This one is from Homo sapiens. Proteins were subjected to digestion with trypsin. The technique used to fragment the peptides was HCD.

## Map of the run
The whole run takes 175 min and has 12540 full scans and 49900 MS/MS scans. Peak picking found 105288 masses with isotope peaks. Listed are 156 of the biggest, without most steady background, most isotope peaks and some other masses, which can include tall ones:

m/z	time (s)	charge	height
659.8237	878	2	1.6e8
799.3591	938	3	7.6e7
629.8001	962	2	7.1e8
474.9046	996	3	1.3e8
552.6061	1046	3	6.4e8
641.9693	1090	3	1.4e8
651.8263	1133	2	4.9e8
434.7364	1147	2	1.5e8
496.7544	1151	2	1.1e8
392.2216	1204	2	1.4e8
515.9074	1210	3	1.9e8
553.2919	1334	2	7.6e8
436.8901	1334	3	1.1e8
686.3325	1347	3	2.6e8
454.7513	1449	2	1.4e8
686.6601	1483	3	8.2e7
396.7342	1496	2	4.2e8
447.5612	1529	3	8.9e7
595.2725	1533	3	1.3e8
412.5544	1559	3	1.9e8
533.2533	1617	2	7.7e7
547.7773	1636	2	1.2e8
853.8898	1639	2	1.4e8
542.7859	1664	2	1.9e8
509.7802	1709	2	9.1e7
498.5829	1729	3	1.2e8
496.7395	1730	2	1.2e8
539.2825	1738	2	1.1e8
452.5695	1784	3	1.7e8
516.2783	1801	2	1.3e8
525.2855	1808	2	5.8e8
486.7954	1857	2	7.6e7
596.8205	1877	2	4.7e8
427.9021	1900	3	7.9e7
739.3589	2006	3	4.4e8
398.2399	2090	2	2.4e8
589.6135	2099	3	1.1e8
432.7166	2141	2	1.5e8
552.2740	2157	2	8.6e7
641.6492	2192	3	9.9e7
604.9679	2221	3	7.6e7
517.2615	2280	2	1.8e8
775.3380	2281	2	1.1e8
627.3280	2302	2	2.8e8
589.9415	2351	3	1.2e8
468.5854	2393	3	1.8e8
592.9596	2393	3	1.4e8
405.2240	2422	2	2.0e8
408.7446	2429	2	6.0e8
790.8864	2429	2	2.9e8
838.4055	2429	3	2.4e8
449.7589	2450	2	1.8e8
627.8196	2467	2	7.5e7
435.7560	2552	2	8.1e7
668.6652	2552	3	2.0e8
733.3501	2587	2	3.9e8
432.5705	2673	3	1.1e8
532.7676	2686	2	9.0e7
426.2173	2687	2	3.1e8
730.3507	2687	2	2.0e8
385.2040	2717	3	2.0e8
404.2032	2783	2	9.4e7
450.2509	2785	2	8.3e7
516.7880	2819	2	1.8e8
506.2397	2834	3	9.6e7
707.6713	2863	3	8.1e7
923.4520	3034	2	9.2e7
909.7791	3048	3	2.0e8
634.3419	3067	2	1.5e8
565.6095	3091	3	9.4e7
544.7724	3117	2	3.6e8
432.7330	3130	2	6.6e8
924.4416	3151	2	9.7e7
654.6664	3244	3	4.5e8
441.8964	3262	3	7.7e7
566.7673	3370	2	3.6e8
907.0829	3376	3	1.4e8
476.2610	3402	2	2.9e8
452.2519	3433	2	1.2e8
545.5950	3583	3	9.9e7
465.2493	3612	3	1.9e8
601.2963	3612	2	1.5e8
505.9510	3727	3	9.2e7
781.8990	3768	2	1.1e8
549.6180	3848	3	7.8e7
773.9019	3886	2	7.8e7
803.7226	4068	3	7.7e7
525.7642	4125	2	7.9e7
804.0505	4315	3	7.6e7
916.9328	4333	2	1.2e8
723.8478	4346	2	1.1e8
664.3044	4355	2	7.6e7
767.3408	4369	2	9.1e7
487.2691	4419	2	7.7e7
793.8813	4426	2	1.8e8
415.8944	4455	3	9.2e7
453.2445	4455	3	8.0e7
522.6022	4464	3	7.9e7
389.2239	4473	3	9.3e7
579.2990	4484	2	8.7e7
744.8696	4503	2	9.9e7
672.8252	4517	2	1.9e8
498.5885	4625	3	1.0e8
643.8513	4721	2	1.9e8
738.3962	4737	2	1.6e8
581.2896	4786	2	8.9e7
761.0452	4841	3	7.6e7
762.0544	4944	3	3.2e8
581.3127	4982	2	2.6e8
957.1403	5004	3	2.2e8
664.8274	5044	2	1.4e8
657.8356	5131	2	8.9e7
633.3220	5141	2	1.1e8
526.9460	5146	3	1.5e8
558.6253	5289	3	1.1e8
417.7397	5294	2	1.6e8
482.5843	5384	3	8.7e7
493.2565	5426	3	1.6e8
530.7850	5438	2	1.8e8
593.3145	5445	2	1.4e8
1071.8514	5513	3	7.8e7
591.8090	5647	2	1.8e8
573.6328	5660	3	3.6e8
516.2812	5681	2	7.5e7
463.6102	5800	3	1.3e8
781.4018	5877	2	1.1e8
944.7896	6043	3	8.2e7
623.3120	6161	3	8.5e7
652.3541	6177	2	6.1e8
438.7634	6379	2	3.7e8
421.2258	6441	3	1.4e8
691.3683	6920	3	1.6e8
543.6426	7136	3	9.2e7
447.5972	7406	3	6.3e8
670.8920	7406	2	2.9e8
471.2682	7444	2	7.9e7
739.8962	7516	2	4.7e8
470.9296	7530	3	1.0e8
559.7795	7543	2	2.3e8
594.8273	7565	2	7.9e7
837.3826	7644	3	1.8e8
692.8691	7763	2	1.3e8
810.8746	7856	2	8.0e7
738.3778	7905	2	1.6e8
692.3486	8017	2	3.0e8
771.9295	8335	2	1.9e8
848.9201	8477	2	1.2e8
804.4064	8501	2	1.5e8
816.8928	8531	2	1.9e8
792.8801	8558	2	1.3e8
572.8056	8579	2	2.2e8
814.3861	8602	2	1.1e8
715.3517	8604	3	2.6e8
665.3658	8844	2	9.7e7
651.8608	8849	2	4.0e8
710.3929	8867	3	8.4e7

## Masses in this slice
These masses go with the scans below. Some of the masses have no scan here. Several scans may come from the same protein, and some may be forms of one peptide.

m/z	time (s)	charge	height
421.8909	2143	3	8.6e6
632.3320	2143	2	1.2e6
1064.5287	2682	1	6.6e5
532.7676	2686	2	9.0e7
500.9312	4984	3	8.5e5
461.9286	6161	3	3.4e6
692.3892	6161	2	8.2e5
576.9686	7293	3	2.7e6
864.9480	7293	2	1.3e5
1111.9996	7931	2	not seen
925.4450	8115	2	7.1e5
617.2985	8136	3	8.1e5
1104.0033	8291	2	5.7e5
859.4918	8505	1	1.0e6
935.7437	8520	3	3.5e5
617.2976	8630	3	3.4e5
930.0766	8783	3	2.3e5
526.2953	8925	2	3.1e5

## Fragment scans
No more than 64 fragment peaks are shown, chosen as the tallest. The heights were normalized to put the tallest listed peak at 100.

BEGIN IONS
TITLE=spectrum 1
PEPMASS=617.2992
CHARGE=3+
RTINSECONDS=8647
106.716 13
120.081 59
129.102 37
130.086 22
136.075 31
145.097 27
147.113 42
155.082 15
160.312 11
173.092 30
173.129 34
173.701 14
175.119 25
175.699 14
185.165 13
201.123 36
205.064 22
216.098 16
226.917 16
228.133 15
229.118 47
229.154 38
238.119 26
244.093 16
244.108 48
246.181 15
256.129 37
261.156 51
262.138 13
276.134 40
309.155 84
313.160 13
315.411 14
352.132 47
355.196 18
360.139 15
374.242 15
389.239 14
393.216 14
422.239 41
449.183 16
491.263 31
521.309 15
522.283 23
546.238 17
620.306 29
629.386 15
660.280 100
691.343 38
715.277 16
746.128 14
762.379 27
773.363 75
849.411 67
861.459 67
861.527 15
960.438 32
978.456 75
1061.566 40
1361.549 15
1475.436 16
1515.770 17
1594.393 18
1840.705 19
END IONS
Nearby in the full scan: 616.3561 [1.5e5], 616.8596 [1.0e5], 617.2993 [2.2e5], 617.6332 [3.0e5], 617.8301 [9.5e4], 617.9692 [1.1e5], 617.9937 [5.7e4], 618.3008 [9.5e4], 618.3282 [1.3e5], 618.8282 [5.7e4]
Labelled peaks: 147.113 -> y1 +K | 246.181 -> y2 +V | 491.263 -> y4 +NM | 620.306 -> y5 +E | 691.343 -> y6 +A | 762.379 -> y7 +A | 849.411 -> y8 +S | 978.456 -> y9 +E | 205.064 -> b2 +M(ox)G | 352.132 -> b3 +F | 449.183 -> b4 +P | 546.238 -> b5 +P | 660.280 -> b6 +N | 773.363 -> b7 +I | 129.102 -> y1-H2O | 130.086 -> y1-NH3 | 229.154 -> y2-NH3 | 960.438 -> y9-H2O | 309.155 -> internal-PPN | 422.239 -> internal-PPNI | 521.309 -> internal-PPNIV | 120.081 -> F immonium
Rank 1: M(ox)GFPPNIVESAAENMVK
Probability: 99%

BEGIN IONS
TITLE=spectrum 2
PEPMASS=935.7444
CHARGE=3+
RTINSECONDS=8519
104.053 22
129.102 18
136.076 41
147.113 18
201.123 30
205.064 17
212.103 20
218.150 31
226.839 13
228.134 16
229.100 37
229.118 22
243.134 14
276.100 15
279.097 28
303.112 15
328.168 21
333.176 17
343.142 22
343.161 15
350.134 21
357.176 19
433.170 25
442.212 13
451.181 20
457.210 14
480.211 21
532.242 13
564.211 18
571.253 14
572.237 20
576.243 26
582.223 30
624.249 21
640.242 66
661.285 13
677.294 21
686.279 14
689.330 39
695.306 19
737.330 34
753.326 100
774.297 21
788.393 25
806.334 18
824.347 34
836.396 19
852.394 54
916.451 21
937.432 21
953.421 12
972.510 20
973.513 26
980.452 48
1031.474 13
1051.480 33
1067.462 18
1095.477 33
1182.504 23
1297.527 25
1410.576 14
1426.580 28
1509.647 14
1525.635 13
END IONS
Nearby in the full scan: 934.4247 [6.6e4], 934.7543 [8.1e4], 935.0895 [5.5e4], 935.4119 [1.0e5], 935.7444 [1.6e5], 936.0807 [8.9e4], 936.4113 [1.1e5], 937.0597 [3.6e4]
Labelled peaks: 147.113 -> y1 +K | 218.150 -> y2 +A | 333.176 -> y3 +D | 480.211 -> y4 +M(ox) | 640.242 -> y5 +C(cam) | 753.326 -> y6 +L | 852.394 -> y7 +V | 980.452 -> y9 +GA | 1095.477 -> y10 +D | 1182.504 -> y11 +S | 1297.527 -> y12 +D | 1426.580 -> y13 +E | 1525.635 -> y14 +V | 279.097 -> b2 +YD | 350.134 -> b3 +A | 451.181 -> b4 +T | 582.223 -> b5 +M | 695.306 -> b6 +I | 824.347 -> b7 +E | 937.432 -> b8 +I | 1051.480 -> b9 +N | 129.102 -> y1-H2O | 201.123 -> y2-NH3 | 576.243 -> y5-CH4SO | 689.330 -> y6-CH4SO | 788.393 -> y7-CH4SO | 916.451 -> y9-CH4SO | 1031.474 -> y10-CH4SO | 433.170 -> b4-H2O | 564.211 -> b5-H2O | 677.294 -> b6-H2O | 806.334 -> b7-H2O | 212.103 -> internal-NP | 228.134 -> internal-IN | 229.100 -> internal-PM | 229.118 -> internal-VE | 243.134 -> internal-IE | 328.168 -> internal-PMV | 343.142 -> internal-NPM | 343.161 -> internal-DGAV | 357.176 -> internal-EIN | 442.212 -> internal-NPMV | 457.210 -> internal-PMVE | 572.237 -> internal-PMVED | 104.053 -> M immonium | 136.076 -> Y immonium
Rank 1: YDATMIEINPMVEDSDGAVLC(cam)M(ox)DAK via the M+1 peak
Probability: 99%

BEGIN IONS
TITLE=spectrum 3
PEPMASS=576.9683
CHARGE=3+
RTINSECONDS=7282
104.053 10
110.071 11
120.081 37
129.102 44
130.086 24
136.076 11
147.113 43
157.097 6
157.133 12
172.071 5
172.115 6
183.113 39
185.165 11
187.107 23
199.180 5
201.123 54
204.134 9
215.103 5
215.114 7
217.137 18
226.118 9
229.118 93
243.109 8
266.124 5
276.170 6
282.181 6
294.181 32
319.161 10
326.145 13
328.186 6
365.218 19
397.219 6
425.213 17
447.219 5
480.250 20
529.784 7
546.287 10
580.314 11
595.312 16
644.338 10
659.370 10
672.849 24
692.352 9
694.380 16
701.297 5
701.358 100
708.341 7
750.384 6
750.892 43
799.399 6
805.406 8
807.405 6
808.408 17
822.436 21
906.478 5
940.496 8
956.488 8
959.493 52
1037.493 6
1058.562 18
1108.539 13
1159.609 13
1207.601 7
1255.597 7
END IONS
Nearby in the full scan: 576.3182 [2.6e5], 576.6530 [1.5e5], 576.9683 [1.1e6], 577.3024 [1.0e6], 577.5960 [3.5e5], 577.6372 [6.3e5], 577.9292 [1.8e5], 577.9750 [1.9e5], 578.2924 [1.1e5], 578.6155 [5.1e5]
Labelled peaks: 147.113 -> y1 +K | 294.181 -> y2 +F | 365.218 -> y3 +A | 183.113 -> y3^2 | 595.312 -> y5 +TE | 694.380 -> y6 +V | 822.436 -> y7 +Q | 959.493 -> y8 +H | 480.250 -> y8^2 | 1058.562 -> y9 +V | 529.784 -> y9^2 | 1159.609 -> y10 +T | 580.314 -> y10^2 | 644.338 -> y12^2 +GA | 672.849 -> y13^2 +G | 701.358 -> y14^2 +G | 750.892 -> y15^2 +V | 808.408 -> y16^2 +D | 229.118 -> b2 +LD | 328.186 -> b3 +V | 129.102 -> y1-H2O | 130.086 -> y1-NH3 | 276.170 -> y2-H2O | 805.406 -> y7-NH3 | 692.352 -> y14-H2O^2 | 799.399 -> y16-H2O^2 | 201.123 -> a2 | 157.097 -> internal-VG | 172.071 -> internal-GGG | 187.107 -> internal-DV-CO | 215.103 -> internal-DV | 243.109 -> internal-GGGA | 266.124 -> internal-HQ | 110.071 -> H immonium | 120.081 -> F immonium
Rank 1: LDVGGGATVHQVTEAFK
Probability: 99%

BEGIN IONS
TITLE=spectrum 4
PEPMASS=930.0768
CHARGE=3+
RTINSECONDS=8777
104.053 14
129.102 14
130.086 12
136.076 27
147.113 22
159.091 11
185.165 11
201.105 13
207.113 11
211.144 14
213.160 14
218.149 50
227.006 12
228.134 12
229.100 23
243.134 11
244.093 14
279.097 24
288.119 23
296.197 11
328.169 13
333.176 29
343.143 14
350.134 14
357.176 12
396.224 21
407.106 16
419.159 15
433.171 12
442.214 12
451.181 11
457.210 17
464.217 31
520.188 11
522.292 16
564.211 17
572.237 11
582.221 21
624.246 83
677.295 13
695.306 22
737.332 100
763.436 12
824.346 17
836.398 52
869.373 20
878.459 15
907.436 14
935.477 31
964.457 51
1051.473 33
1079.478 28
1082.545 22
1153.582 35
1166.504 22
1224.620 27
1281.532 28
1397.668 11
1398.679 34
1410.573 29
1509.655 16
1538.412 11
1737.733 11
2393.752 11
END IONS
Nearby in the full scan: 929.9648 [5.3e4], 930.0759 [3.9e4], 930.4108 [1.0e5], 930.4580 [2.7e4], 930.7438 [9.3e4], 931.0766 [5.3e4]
Labelled peaks: 147.113 -> y1 +K | 218.149 -> y2 +A | 333.176 -> y3 +D | 464.217 -> y4 +M | 624.246 -> y5 +C(cam) | 737.332 -> y6 +L | 836.398 -> y7 +V | 907.436 -> y8 +A | 964.457 -> y9 +G | 1079.478 -> y10 +D | 1166.504 -> y11 +S | 1281.532 -> y12 +D | 1410.573 -> y13 +E | 1509.655 -> y14 +V | 1737.733 -> y16 +PM | 869.373 -> y16^2 | 279.097 -> b2 +YD | 350.134 -> b3 +A | 451.181 -> b4 +T | 582.221 -> b5 +M | 695.306 -> b6 +I | 824.346 -> b7 +E | 1051.473 -> b9 +IN | 129.102 -> y1-H2O | 130.086 -> y1-NH3 | 433.171 -> b4-H2O | 564.211 -> b5-H2O | 677.295 -> b6-H2O | 185.165 -> internal-VL-CO | 201.105 -> internal-PM-CO | 213.160 -> internal-VL | 228.134 -> internal-IN | 229.100 -> internal-PM | 243.134 -> internal-IE | 244.093 -> internal-DGA | 288.119 -> internal-DAT | 328.169 -> internal-PMV | 343.143 -> internal-NPM | 357.176 -> internal-EIN | 407.106 -> internal-C(cam)MD | 419.159 -> internal-DATM | 442.214 -> internal-NPMV | 457.210 -> internal-PMVE | 520.188 -> internal-LC(cam)MD | 572.237 -> internal-PMVED | 104.053 -> M immonium | 136.076 -> Y immonium
Rank 1: YDATMIEINPMVEDSDGAVLC(cam)MDAK
Probability: 99%

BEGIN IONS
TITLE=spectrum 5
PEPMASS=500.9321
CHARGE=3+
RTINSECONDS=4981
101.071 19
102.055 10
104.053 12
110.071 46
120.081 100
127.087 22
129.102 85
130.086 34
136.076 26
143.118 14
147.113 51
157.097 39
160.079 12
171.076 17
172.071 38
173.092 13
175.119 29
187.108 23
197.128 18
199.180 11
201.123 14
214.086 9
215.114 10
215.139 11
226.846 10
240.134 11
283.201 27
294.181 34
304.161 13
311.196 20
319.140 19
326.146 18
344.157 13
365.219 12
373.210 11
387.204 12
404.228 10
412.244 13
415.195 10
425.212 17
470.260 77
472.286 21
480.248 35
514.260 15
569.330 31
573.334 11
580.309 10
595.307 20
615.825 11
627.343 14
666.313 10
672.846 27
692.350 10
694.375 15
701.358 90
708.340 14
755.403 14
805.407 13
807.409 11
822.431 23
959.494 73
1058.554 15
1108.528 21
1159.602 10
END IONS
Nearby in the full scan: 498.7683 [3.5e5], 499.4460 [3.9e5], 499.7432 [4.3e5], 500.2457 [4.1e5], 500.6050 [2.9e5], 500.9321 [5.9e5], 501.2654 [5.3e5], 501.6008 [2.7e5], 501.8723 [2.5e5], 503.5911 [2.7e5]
Relative to scan 3, this peptide measures about 228.11 Da lighter. Recurring here: that scan's y7, y8, y8^2, y9, y10, y10^2, y13^2 and y14^2.
Labelled peaks: 147.113 -> y1 +K | 294.181 -> y2 +F | 365.219 -> y3 +A | 595.307 -> y5 +TE | 694.375 -> y6 +V | 822.431 -> y7 +Q | 959.494 -> y8 +H | 480.248 -> y8^2 | 1058.554 -> y9 +V | 1159.602 -> y10 +T | 580.309 -> y10^2 | 615.825 -> y11^2 +A | 672.846 -> y13^2 +GG | 701.358 -> y14^2 +G | 157.097 -> b2 +VG | 807.409 -> b9 | 130.086 -> y1-NH3 | 805.407 -> y7-NH3 | 692.350 -> y14-H2O^2 | 425.212 -> b6-H2O | 129.102 -> a2 | 172.071 -> internal-GGG | 173.092 -> internal-AT | 201.123 -> internal-TV | 101.071 -> Q immonium | 102.055 -> E immonium | 110.071 -> H immonium | 120.081 -> F immonium
Rank 1: VGGGATVHQVTEAFK
Probability: 99%

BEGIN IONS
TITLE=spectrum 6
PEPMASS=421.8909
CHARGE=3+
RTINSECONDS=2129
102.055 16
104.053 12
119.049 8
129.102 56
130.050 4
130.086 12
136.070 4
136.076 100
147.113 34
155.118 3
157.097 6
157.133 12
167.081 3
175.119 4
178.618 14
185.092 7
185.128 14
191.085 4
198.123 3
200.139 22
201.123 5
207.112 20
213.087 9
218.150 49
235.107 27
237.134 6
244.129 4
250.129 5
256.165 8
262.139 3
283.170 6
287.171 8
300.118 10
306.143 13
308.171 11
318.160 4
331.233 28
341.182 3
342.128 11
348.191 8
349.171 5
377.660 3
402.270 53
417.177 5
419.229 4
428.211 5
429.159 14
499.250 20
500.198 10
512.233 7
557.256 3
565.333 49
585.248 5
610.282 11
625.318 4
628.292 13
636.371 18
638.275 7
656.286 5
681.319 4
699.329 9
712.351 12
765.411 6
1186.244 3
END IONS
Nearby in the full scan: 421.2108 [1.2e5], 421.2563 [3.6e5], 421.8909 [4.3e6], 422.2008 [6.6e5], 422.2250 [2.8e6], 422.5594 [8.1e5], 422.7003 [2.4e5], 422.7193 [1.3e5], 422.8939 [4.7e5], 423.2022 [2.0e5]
Labelled peaks: 147.113 -> y1 +K | 218.150 -> y2 +A | 331.233 -> y3 +I | 402.270 -> y4 +A | 565.333 -> y5 +Y | 283.170 -> y5^2 | 636.371 -> y6 +A | 765.411 -> y7 +E | 200.139 -> b2 +AK | 287.171 -> b3 +S | 499.250 -> b5 +PD | 250.129 -> b5^2 | 628.292 -> b6 +E | 699.329 -> b7 +A | 129.102 -> y1-H2O | 130.086 -> y1-NH3 | 201.123 -> y2-NH3 | 610.282 -> b6-H2O | 681.319 -> b7-H2O | 157.097 -> internal-SP-CO | 157.133 -> internal-AI-CO | 167.081 -> internal-SP-H2O | 185.092 -> internal-SP | 185.128 -> internal-AI | 207.112 -> internal-AY-CO | 213.087 -> internal-PD | 235.107 -> internal-AY | 256.165 -> internal-AIA | 300.118 -> internal-SPD | 306.143 -> internal-AYA | 342.128 -> internal-PDE | 348.191 -> internal-YAI | 419.229 -> internal-AYAI | 428.211 -> internal-KSPD | 429.159 -> internal-SPDE | 102.055 -> E immonium | 136.076 -> Y immonium
Rank 1: AKSPDEAYAIAK
Probability: 99%

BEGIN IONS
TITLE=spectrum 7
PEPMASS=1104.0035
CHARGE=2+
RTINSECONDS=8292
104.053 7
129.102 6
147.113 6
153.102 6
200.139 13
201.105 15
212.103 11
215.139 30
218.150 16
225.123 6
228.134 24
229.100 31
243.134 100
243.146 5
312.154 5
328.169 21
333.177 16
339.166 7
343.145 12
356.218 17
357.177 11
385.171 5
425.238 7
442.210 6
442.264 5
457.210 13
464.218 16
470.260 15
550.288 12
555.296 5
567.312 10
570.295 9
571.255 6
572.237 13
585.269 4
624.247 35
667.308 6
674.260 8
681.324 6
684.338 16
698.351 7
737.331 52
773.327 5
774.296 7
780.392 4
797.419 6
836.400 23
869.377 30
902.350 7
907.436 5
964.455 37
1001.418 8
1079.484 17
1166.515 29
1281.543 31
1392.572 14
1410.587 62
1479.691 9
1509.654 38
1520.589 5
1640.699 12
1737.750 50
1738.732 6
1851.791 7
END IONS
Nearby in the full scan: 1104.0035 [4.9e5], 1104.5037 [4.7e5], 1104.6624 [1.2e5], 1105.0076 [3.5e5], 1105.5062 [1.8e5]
Compared with scan 4, this peptide measures about 581.22 Da lighter. Shared peaks include that scan's y9, y10, y11, y12, y13, y14, y16 and y16^2. Moved by the same mass: that scan's b7 to 243.134 (b2 here), b9 to 470.260 (b4 here).
Labelled peaks: 147.113 -> y1 +K | 218.150 -> y2 +A | 333.177 -> y3 +D | 464.218 -> y4 +M | 624.247 -> y5 +C(cam) | 737.331 -> y6 +L | 836.400 -> y7 +V | 907.436 -> y8 +A | 964.455 -> y9 +G | 1079.484 -> y10 +D | 1166.515 -> y11 +S | 1281.543 -> y12 +D | 1410.587 -> y13 +E | 1509.654 -> y14 +V | 1640.699 -> y15 +M | 1737.750 -> y16 +P | 869.377 -> y16^2 | 1851.791 -> y17 +N | 243.134 -> b2 +IE | 356.218 -> b3 +I | 470.260 -> b4 +N | 567.312 -> b5 +P | 698.351 -> b6 +M | 797.419 -> b7 +V | 129.102 -> y1-H2O | 200.139 -> y2-H2O | 1392.572 -> y13-H2O | 225.123 -> b2-H2O | 550.288 -> b5-NH3 | 681.324 -> b6-NH3 | 780.392 -> b7-NH3 | 215.139 -> a2 | 442.264 -> a4 | 201.105 -> internal-PM-CO | 212.103 -> internal-NP | 228.134 -> internal-IN | 229.100 -> internal-PM | 328.169 -> internal-PMV | 339.166 -> internal-EIN-H2O | 343.145 -> internal-NPM | 357.177 -> internal-EIN | 442.210 -> internal-NPMV | 457.210 -> internal-PMVE | 572.237 -> internal-PMVED | 104.053 -> M immonium
Rank 1: IEINPMVEDSDGAVLC(cam)MDAK
Probability: 99%

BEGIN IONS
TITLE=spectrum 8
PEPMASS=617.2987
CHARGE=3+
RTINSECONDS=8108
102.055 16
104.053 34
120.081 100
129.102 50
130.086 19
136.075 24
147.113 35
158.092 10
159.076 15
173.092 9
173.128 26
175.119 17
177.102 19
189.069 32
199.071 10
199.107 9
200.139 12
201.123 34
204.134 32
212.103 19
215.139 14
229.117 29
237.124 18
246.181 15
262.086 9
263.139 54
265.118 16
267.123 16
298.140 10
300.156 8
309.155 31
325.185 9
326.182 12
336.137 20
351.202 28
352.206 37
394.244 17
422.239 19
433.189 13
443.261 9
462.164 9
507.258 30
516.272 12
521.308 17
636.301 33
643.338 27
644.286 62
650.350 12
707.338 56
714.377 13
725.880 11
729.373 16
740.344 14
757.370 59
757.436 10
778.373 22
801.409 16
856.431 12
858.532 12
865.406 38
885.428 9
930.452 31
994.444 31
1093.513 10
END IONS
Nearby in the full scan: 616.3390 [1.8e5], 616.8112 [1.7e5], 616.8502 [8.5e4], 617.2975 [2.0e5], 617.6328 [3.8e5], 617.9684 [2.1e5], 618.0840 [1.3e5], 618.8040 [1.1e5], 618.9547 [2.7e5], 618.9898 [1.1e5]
Labelled peaks: 147.113 -> y1 +K | 246.181 -> y2 +V | 507.258 -> y4 +NM(ox) | 636.301 -> y5 +E | 707.338 -> y6 +A | 778.373 -> y7 +A | 865.406 -> y8 +S | 994.444 -> y9 +E | 1093.513 -> y10 +V | 189.069 -> b2 +MG | 336.137 -> b3 +F | 433.189 -> b4 +P | 644.286 -> b6 +PN | 757.370 -> b7 +I | 856.431 -> b8 +V | 129.102 -> y1-H2O | 130.086 -> y1-NH3 | 443.261 -> y4-CH4SO | 643.338 -> y6-CH4SO | 714.377 -> y7-CH4SO | 801.409 -> y8-CH4SO | 930.452 -> y9-CH4SO | 740.344 -> b7-NH3 | 729.373 -> a7 | 159.076 -> internal-SA | 201.123 -> internal-VE-CO | 212.103 -> internal-PN | 229.117 -> internal-VE | 262.086 -> internal-NM(ox) | 309.155 -> internal-PPN | 325.185 -> internal-PNI | 422.239 -> internal-PPNI | 462.164 -> internal-AENM(ox) | 521.308 -> internal-PPNIV | 650.350 -> internal-PPNIVE | 102.055 -> E immonium | 104.053 -> M immonium | 120.081 -> F immonium
Rank 1: MGFPPNIVESAAENM(ox)VK
Probability: 99%

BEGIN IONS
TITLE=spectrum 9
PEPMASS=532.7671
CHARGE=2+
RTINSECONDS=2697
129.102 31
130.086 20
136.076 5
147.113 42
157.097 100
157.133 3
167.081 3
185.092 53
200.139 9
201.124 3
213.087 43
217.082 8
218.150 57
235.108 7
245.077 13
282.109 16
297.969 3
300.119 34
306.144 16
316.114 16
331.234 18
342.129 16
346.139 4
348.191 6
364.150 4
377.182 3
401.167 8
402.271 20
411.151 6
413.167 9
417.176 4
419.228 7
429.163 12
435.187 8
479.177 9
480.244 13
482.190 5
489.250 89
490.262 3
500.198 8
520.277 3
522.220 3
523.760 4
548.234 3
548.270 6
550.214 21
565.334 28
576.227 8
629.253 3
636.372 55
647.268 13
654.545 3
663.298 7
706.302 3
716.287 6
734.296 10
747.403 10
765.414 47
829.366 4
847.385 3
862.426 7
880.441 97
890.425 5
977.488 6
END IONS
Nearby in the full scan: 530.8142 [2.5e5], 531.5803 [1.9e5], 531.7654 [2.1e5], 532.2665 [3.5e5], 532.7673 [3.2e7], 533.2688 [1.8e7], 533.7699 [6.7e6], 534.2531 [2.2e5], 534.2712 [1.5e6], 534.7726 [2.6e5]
Against scan 6, this peptide measures about 199.13 Da lighter. The peaks in common include that scan's y1, y2, y3, y4, y5, y6 and y7. Moved by the same mass: scan 6's b5 to 300.119 (b3 here), b6 to 429.163 (b4 here), b7 to 500.198 (b5 here).
Labelled peaks: 147.113 -> y1 +K | 218.150 -> y2 +A | 331.234 -> y3 +I | 402.271 -> y4 +A | 565.334 -> y5 +Y | 636.372 -> y6 +A | 765.414 -> y7 +E | 880.441 -> y8 +D | 977.488 -> y9 +P | 489.250 -> y9^2 | 185.092 -> b2 +SP | 300.119 -> b3 +D | 429.163 -> b4 +E | 500.198 -> b5 +A | 734.296 -> b7 +YA | 847.385 -> b8 +I | 129.102 -> y1-H2O | 130.086 -> y1-NH3 | 200.139 -> y2-H2O | 201.124 -> y2-NH3 | 747.403 -> y7-H2O | 862.426 -> y8-H2O | 480.244 -> y9-H2O^2 | 167.081 -> b2-H2O | 282.109 -> b3-H2O | 411.151 -> b4-H2O | 482.190 -> b5-H2O | 716.287 -> b7-H2O | 829.366 -> b8-H2O | 157.097 -> a2 | 401.167 -> a4 | 706.302 -> a7 | 523.760 -> precursor-H2O^2 | 213.087 -> internal-PD | 217.082 -> internal-DE-CO | 235.108 -> internal-AY | 245.077 -> internal-DE | 306.144 -> internal-AYA | 316.114 -> internal-DEA | 342.129 -> internal-PDE | 346.139 -> internal-EAY-H2O | 348.191 -> internal-YAI | 364.150 -> internal-EAY | 413.167 -> internal-PDEA | 419.228 -> internal-AYAI | 435.187 -> internal-EAYA | 479.177 -> internal-DEAY | 576.227 -> internal-PDEAY | 647.268 -> internal-PDEAYA | 136.076 -> Y immonium
Rank 1: SPDEAYAIAK
Probability: 99%

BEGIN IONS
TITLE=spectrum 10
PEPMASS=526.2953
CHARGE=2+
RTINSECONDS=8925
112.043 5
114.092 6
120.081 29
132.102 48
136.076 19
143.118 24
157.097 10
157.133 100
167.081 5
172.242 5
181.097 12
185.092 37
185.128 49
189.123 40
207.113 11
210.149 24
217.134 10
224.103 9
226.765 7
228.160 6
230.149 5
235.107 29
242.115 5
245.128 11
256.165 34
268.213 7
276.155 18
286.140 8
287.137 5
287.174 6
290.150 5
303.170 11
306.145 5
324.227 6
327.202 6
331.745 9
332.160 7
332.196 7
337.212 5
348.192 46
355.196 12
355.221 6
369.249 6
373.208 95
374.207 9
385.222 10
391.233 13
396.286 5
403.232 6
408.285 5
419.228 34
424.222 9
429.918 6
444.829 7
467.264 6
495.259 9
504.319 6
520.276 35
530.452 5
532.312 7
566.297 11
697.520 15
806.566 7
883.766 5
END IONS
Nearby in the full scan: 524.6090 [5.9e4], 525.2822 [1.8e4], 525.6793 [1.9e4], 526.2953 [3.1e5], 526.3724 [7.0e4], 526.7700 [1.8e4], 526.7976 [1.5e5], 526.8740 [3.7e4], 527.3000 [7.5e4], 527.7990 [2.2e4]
Labelled peaks: 132.102 -> y1 +L | 189.123 -> y2 +G | 276.155 -> y3 +S | 373.208 -> y4 +P | 520.276 -> y5 +F | 185.128 -> b2 +AI | 256.165 -> b3 +A | 419.228 -> b4 +Y | 532.312 -> b5 +L | 114.092 -> y1-H2O | 355.196 -> y4-H2O | 157.133 -> a2 | 391.233 -> a4 | 504.319 -> a5 | 157.097 -> internal-PS-CO | 167.081 -> internal-PS-H2O | 185.092 -> internal-PS | 207.113 -> internal-AY-CO | 217.134 -> internal-FP-CO | 224.103 -> internal-PSG-H2O | 235.107 -> internal-AY | 242.115 -> internal-PSG | 245.128 -> internal-FP | 332.160 -> internal-FPS | 348.192 -> internal-IAY | 424.222 -> internal-YLF | 495.259 -> internal-AYLF | 120.081 -> F immonium | 136.076 -> Y immonium
Rank 1: AIAYLFPSGL
Probability: 99%

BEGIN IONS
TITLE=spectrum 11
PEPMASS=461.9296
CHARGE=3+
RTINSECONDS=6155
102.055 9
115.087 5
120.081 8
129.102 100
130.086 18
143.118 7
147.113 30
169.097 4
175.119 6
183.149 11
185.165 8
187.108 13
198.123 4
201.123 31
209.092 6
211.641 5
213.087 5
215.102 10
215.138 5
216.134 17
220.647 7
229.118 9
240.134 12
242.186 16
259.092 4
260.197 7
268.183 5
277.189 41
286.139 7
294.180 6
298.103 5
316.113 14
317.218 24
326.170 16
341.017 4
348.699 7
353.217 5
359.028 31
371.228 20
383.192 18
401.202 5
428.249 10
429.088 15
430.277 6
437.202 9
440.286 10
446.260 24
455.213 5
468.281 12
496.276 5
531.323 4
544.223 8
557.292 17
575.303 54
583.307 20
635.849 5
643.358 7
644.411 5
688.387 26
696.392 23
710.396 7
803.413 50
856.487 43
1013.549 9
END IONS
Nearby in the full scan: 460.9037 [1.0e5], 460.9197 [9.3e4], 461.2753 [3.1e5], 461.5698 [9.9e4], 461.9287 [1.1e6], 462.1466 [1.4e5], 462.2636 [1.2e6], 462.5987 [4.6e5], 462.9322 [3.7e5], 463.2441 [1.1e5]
Labelled peaks: 147.113 -> y1 +K | 260.197 -> y2 +I | 317.218 -> y3 +G | 446.260 -> y4 +E | 575.303 -> y5 +E | 688.387 -> y6 +I | 803.413 -> y7 +D | 1013.549 -> y9 +PI | 635.849 -> y11^2 +KE | 242.186 -> b2 +IK | 371.228 -> b3 +E | 468.281 -> b4 +P | 696.392 -> b6 +ID | 348.699 -> b6^2 | 129.102 -> y1-H2O | 130.086 -> y1-NH3 | 428.249 -> y4-H2O | 557.292 -> y5-H2O | 353.217 -> b3-H2O | 440.286 -> a4 | 298.103 -> internal-EEG-H2O | 316.113 -> internal-EEG | 326.170 -> internal-PID | 455.213 -> internal-EPID | 102.055 -> E immonium
Rank 1: IKEPIDIEEGIK
Probability: 99%

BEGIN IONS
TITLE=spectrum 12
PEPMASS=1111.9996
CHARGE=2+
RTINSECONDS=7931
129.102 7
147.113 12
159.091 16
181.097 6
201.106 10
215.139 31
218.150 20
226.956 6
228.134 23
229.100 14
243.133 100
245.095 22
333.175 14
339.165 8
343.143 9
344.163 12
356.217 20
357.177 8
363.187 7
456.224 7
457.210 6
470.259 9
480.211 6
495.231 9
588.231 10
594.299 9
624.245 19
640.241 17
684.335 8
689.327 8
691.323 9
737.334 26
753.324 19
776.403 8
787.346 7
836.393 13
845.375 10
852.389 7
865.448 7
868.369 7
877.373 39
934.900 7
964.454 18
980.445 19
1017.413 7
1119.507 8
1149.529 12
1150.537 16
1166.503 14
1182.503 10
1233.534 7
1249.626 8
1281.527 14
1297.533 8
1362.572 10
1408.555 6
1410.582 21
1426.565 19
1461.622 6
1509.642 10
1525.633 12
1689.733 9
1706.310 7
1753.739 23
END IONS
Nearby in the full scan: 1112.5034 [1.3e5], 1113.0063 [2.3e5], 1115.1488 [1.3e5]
Relative to scan 7, this peptide measures about 15.99 Da heavier. Recurring here: scan 7's b2, b3, b4, y1, y2 and y3. Shifted by that mass: scan 7's y4 to 480.211, y5 to 640.241, y6 to 753.324, y7 to 852.389, y9 to 980.445.
Labelled peaks: 147.113 -> y1 +K | 218.150 -> y2 +A | 333.175 -> y3 +D | 480.211 -> y4 +M(ox) | 640.241 -> y5 +C(cam) | 753.324 -> y6 +L | 852.389 -> y7 +V | 980.445 -> y9 +GA | 1182.503 -> y11 +SD | 1297.533 -> y12 +D | 1426.565 -> y13 +E | 1525.633 -> y14 +V | 1753.739 -> y16 +PM | 877.373 -> y16^2 | 243.133 -> b2 +IE | 356.217 -> b3 +I | 470.259 -> b4 +N | 129.102 -> y1-H2O | 689.327 -> y6-CH4SO | 1233.534 -> y12-CH4SO | 1362.572 -> y13-CH4SO | 1408.555 -> y13-H2O | 1689.733 -> y16-CH4SO | 845.375 -> y16-CH4SO^2 | 868.369 -> y16-H2O^2 | 215.139 -> a2 | 201.106 -> internal-PM-CO | 228.134 -> internal-IN | 229.100 -> internal-PM | 339.165 -> internal-EIN-H2O | 343.143 -> internal-NPM | 357.177 -> internal-EIN | 456.224 -> internal-INPM | 457.210 -> internal-PMVE
Rank 1: IEINPMVEDSDGAVLC(cam)M(ox)DAK
Probability: 98%

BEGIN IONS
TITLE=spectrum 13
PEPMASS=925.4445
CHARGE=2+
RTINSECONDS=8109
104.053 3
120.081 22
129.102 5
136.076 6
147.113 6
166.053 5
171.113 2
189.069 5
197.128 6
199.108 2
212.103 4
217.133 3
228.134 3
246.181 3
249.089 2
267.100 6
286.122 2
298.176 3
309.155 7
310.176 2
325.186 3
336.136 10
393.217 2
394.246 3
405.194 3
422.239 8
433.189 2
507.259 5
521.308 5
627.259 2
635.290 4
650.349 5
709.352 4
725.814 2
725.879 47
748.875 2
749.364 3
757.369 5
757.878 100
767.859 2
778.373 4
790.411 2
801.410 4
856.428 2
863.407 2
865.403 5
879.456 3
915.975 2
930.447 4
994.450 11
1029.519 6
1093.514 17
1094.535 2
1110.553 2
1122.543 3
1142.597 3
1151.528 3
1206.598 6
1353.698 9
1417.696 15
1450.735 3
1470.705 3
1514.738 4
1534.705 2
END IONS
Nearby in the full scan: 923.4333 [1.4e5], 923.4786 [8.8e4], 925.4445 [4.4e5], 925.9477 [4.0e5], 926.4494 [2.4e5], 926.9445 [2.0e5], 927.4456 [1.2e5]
The same neutral mass as scan 8, at another charge and at about the same time. Recurring here: scan 8's b8, y1, y2, y4, y7, y8, y9 and y10.
Labelled peaks: 147.113 -> y1 +K | 246.181 -> y2 +V | 393.217 -> y3 +M(ox) | 507.259 -> y4 +N | 778.373 -> y7 +AAE | 865.403 -> y8 +S | 994.450 -> y9 +E | 1093.514 -> y10 +V | 1206.598 -> y11 +I | 1417.696 -> y13 +PN | 709.352 -> y13^2 | 1514.738 -> y14 +P | 757.878 -> y14^2 | 189.069 -> b2 +MG | 336.136 -> b3 +F | 433.189 -> b4 +P | 757.369 -> b7 +PNI | 856.428 -> b8 +V | 129.102 -> y1-H2O | 801.410 -> y8-CH4SO | 930.447 -> y9-CH4SO | 1029.519 -> y10-CH4SO | 1142.597 -> y11-CH4SO | 1353.698 -> y13-CH4SO | 725.879 -> y14-CH4SO^2 | 748.875 -> y14-H2O^2 | 749.364 -> y14-NH3^2 | 627.259 -> b6-NH3 | 405.194 -> a4 | 212.103 -> internal-PN | 228.134 -> internal-NI | 309.155 -> internal-PPN | 325.186 -> internal-PNI | 422.239 -> internal-PPNI | 521.308 -> internal-PPNIV | 650.349 -> internal-PPNIVE | 104.053 -> M immonium | 120.081 -> F immonium
Rank 1: MGFPPNIVESAAENM(ox)VK
Probability: 99%

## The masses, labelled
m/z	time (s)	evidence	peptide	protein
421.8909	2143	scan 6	AKSPDEAYAIAK	SUCLA2
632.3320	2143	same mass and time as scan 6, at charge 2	AKSPDEAYAIAK	SUCLA2
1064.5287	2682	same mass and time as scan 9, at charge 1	SPDEAYAIAK	SUCLA2
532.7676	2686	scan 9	SPDEAYAIAK	SUCLA2
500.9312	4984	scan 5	VGGGATVHQVTEAFK	SUCLA2
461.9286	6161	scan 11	IKEPIDIEEGIK	SUCLA2
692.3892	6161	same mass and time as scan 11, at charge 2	IKEPIDIEEGIK	SUCLA2
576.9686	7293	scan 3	LDVGGGATVHQVTEAFK	SUCLA2
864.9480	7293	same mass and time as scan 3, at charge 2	LDVGGGATVHQVTEAFK	SUCLA2
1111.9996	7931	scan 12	IEINPMVEDSDGAVLC(cam)M(ox)DAK	SUCLA2
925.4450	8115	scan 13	MGFPPNIVESAAENM(ox)VK	SUCLA2
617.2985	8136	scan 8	MGFPPNIVESAAENM(ox)VK	SUCLA2
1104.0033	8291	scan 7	IEINPMVEDSDGAVLC(cam)MDAK	SUCLA2
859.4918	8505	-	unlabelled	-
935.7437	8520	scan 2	YDATMIEINPMVEDSDGAVLC(cam)M(ox)DAK via the M+1 peak	SUCLA2
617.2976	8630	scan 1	M(ox)GFPPNIVESAAENMVK	SUCLA2
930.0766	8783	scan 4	YDATMIEINPMVEDSDGAVLC(cam)MDAK	SUCLA2
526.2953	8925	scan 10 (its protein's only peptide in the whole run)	AIAYLFPSGL	MRPS9 (rests on one peptide)

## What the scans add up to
- Scans 1, 2, 3, 4, 5, 6, 7, 8, 9, 11, 12 and 13: 8 peptides of Succinate--CoA ligase [ADP-forming] subunit beta, mitochondrial (SUCLA2, Q9P2R7). These scans cover residues 77-88, 204-215, 226-242, 250-274 and 346-362 of its 463 residues.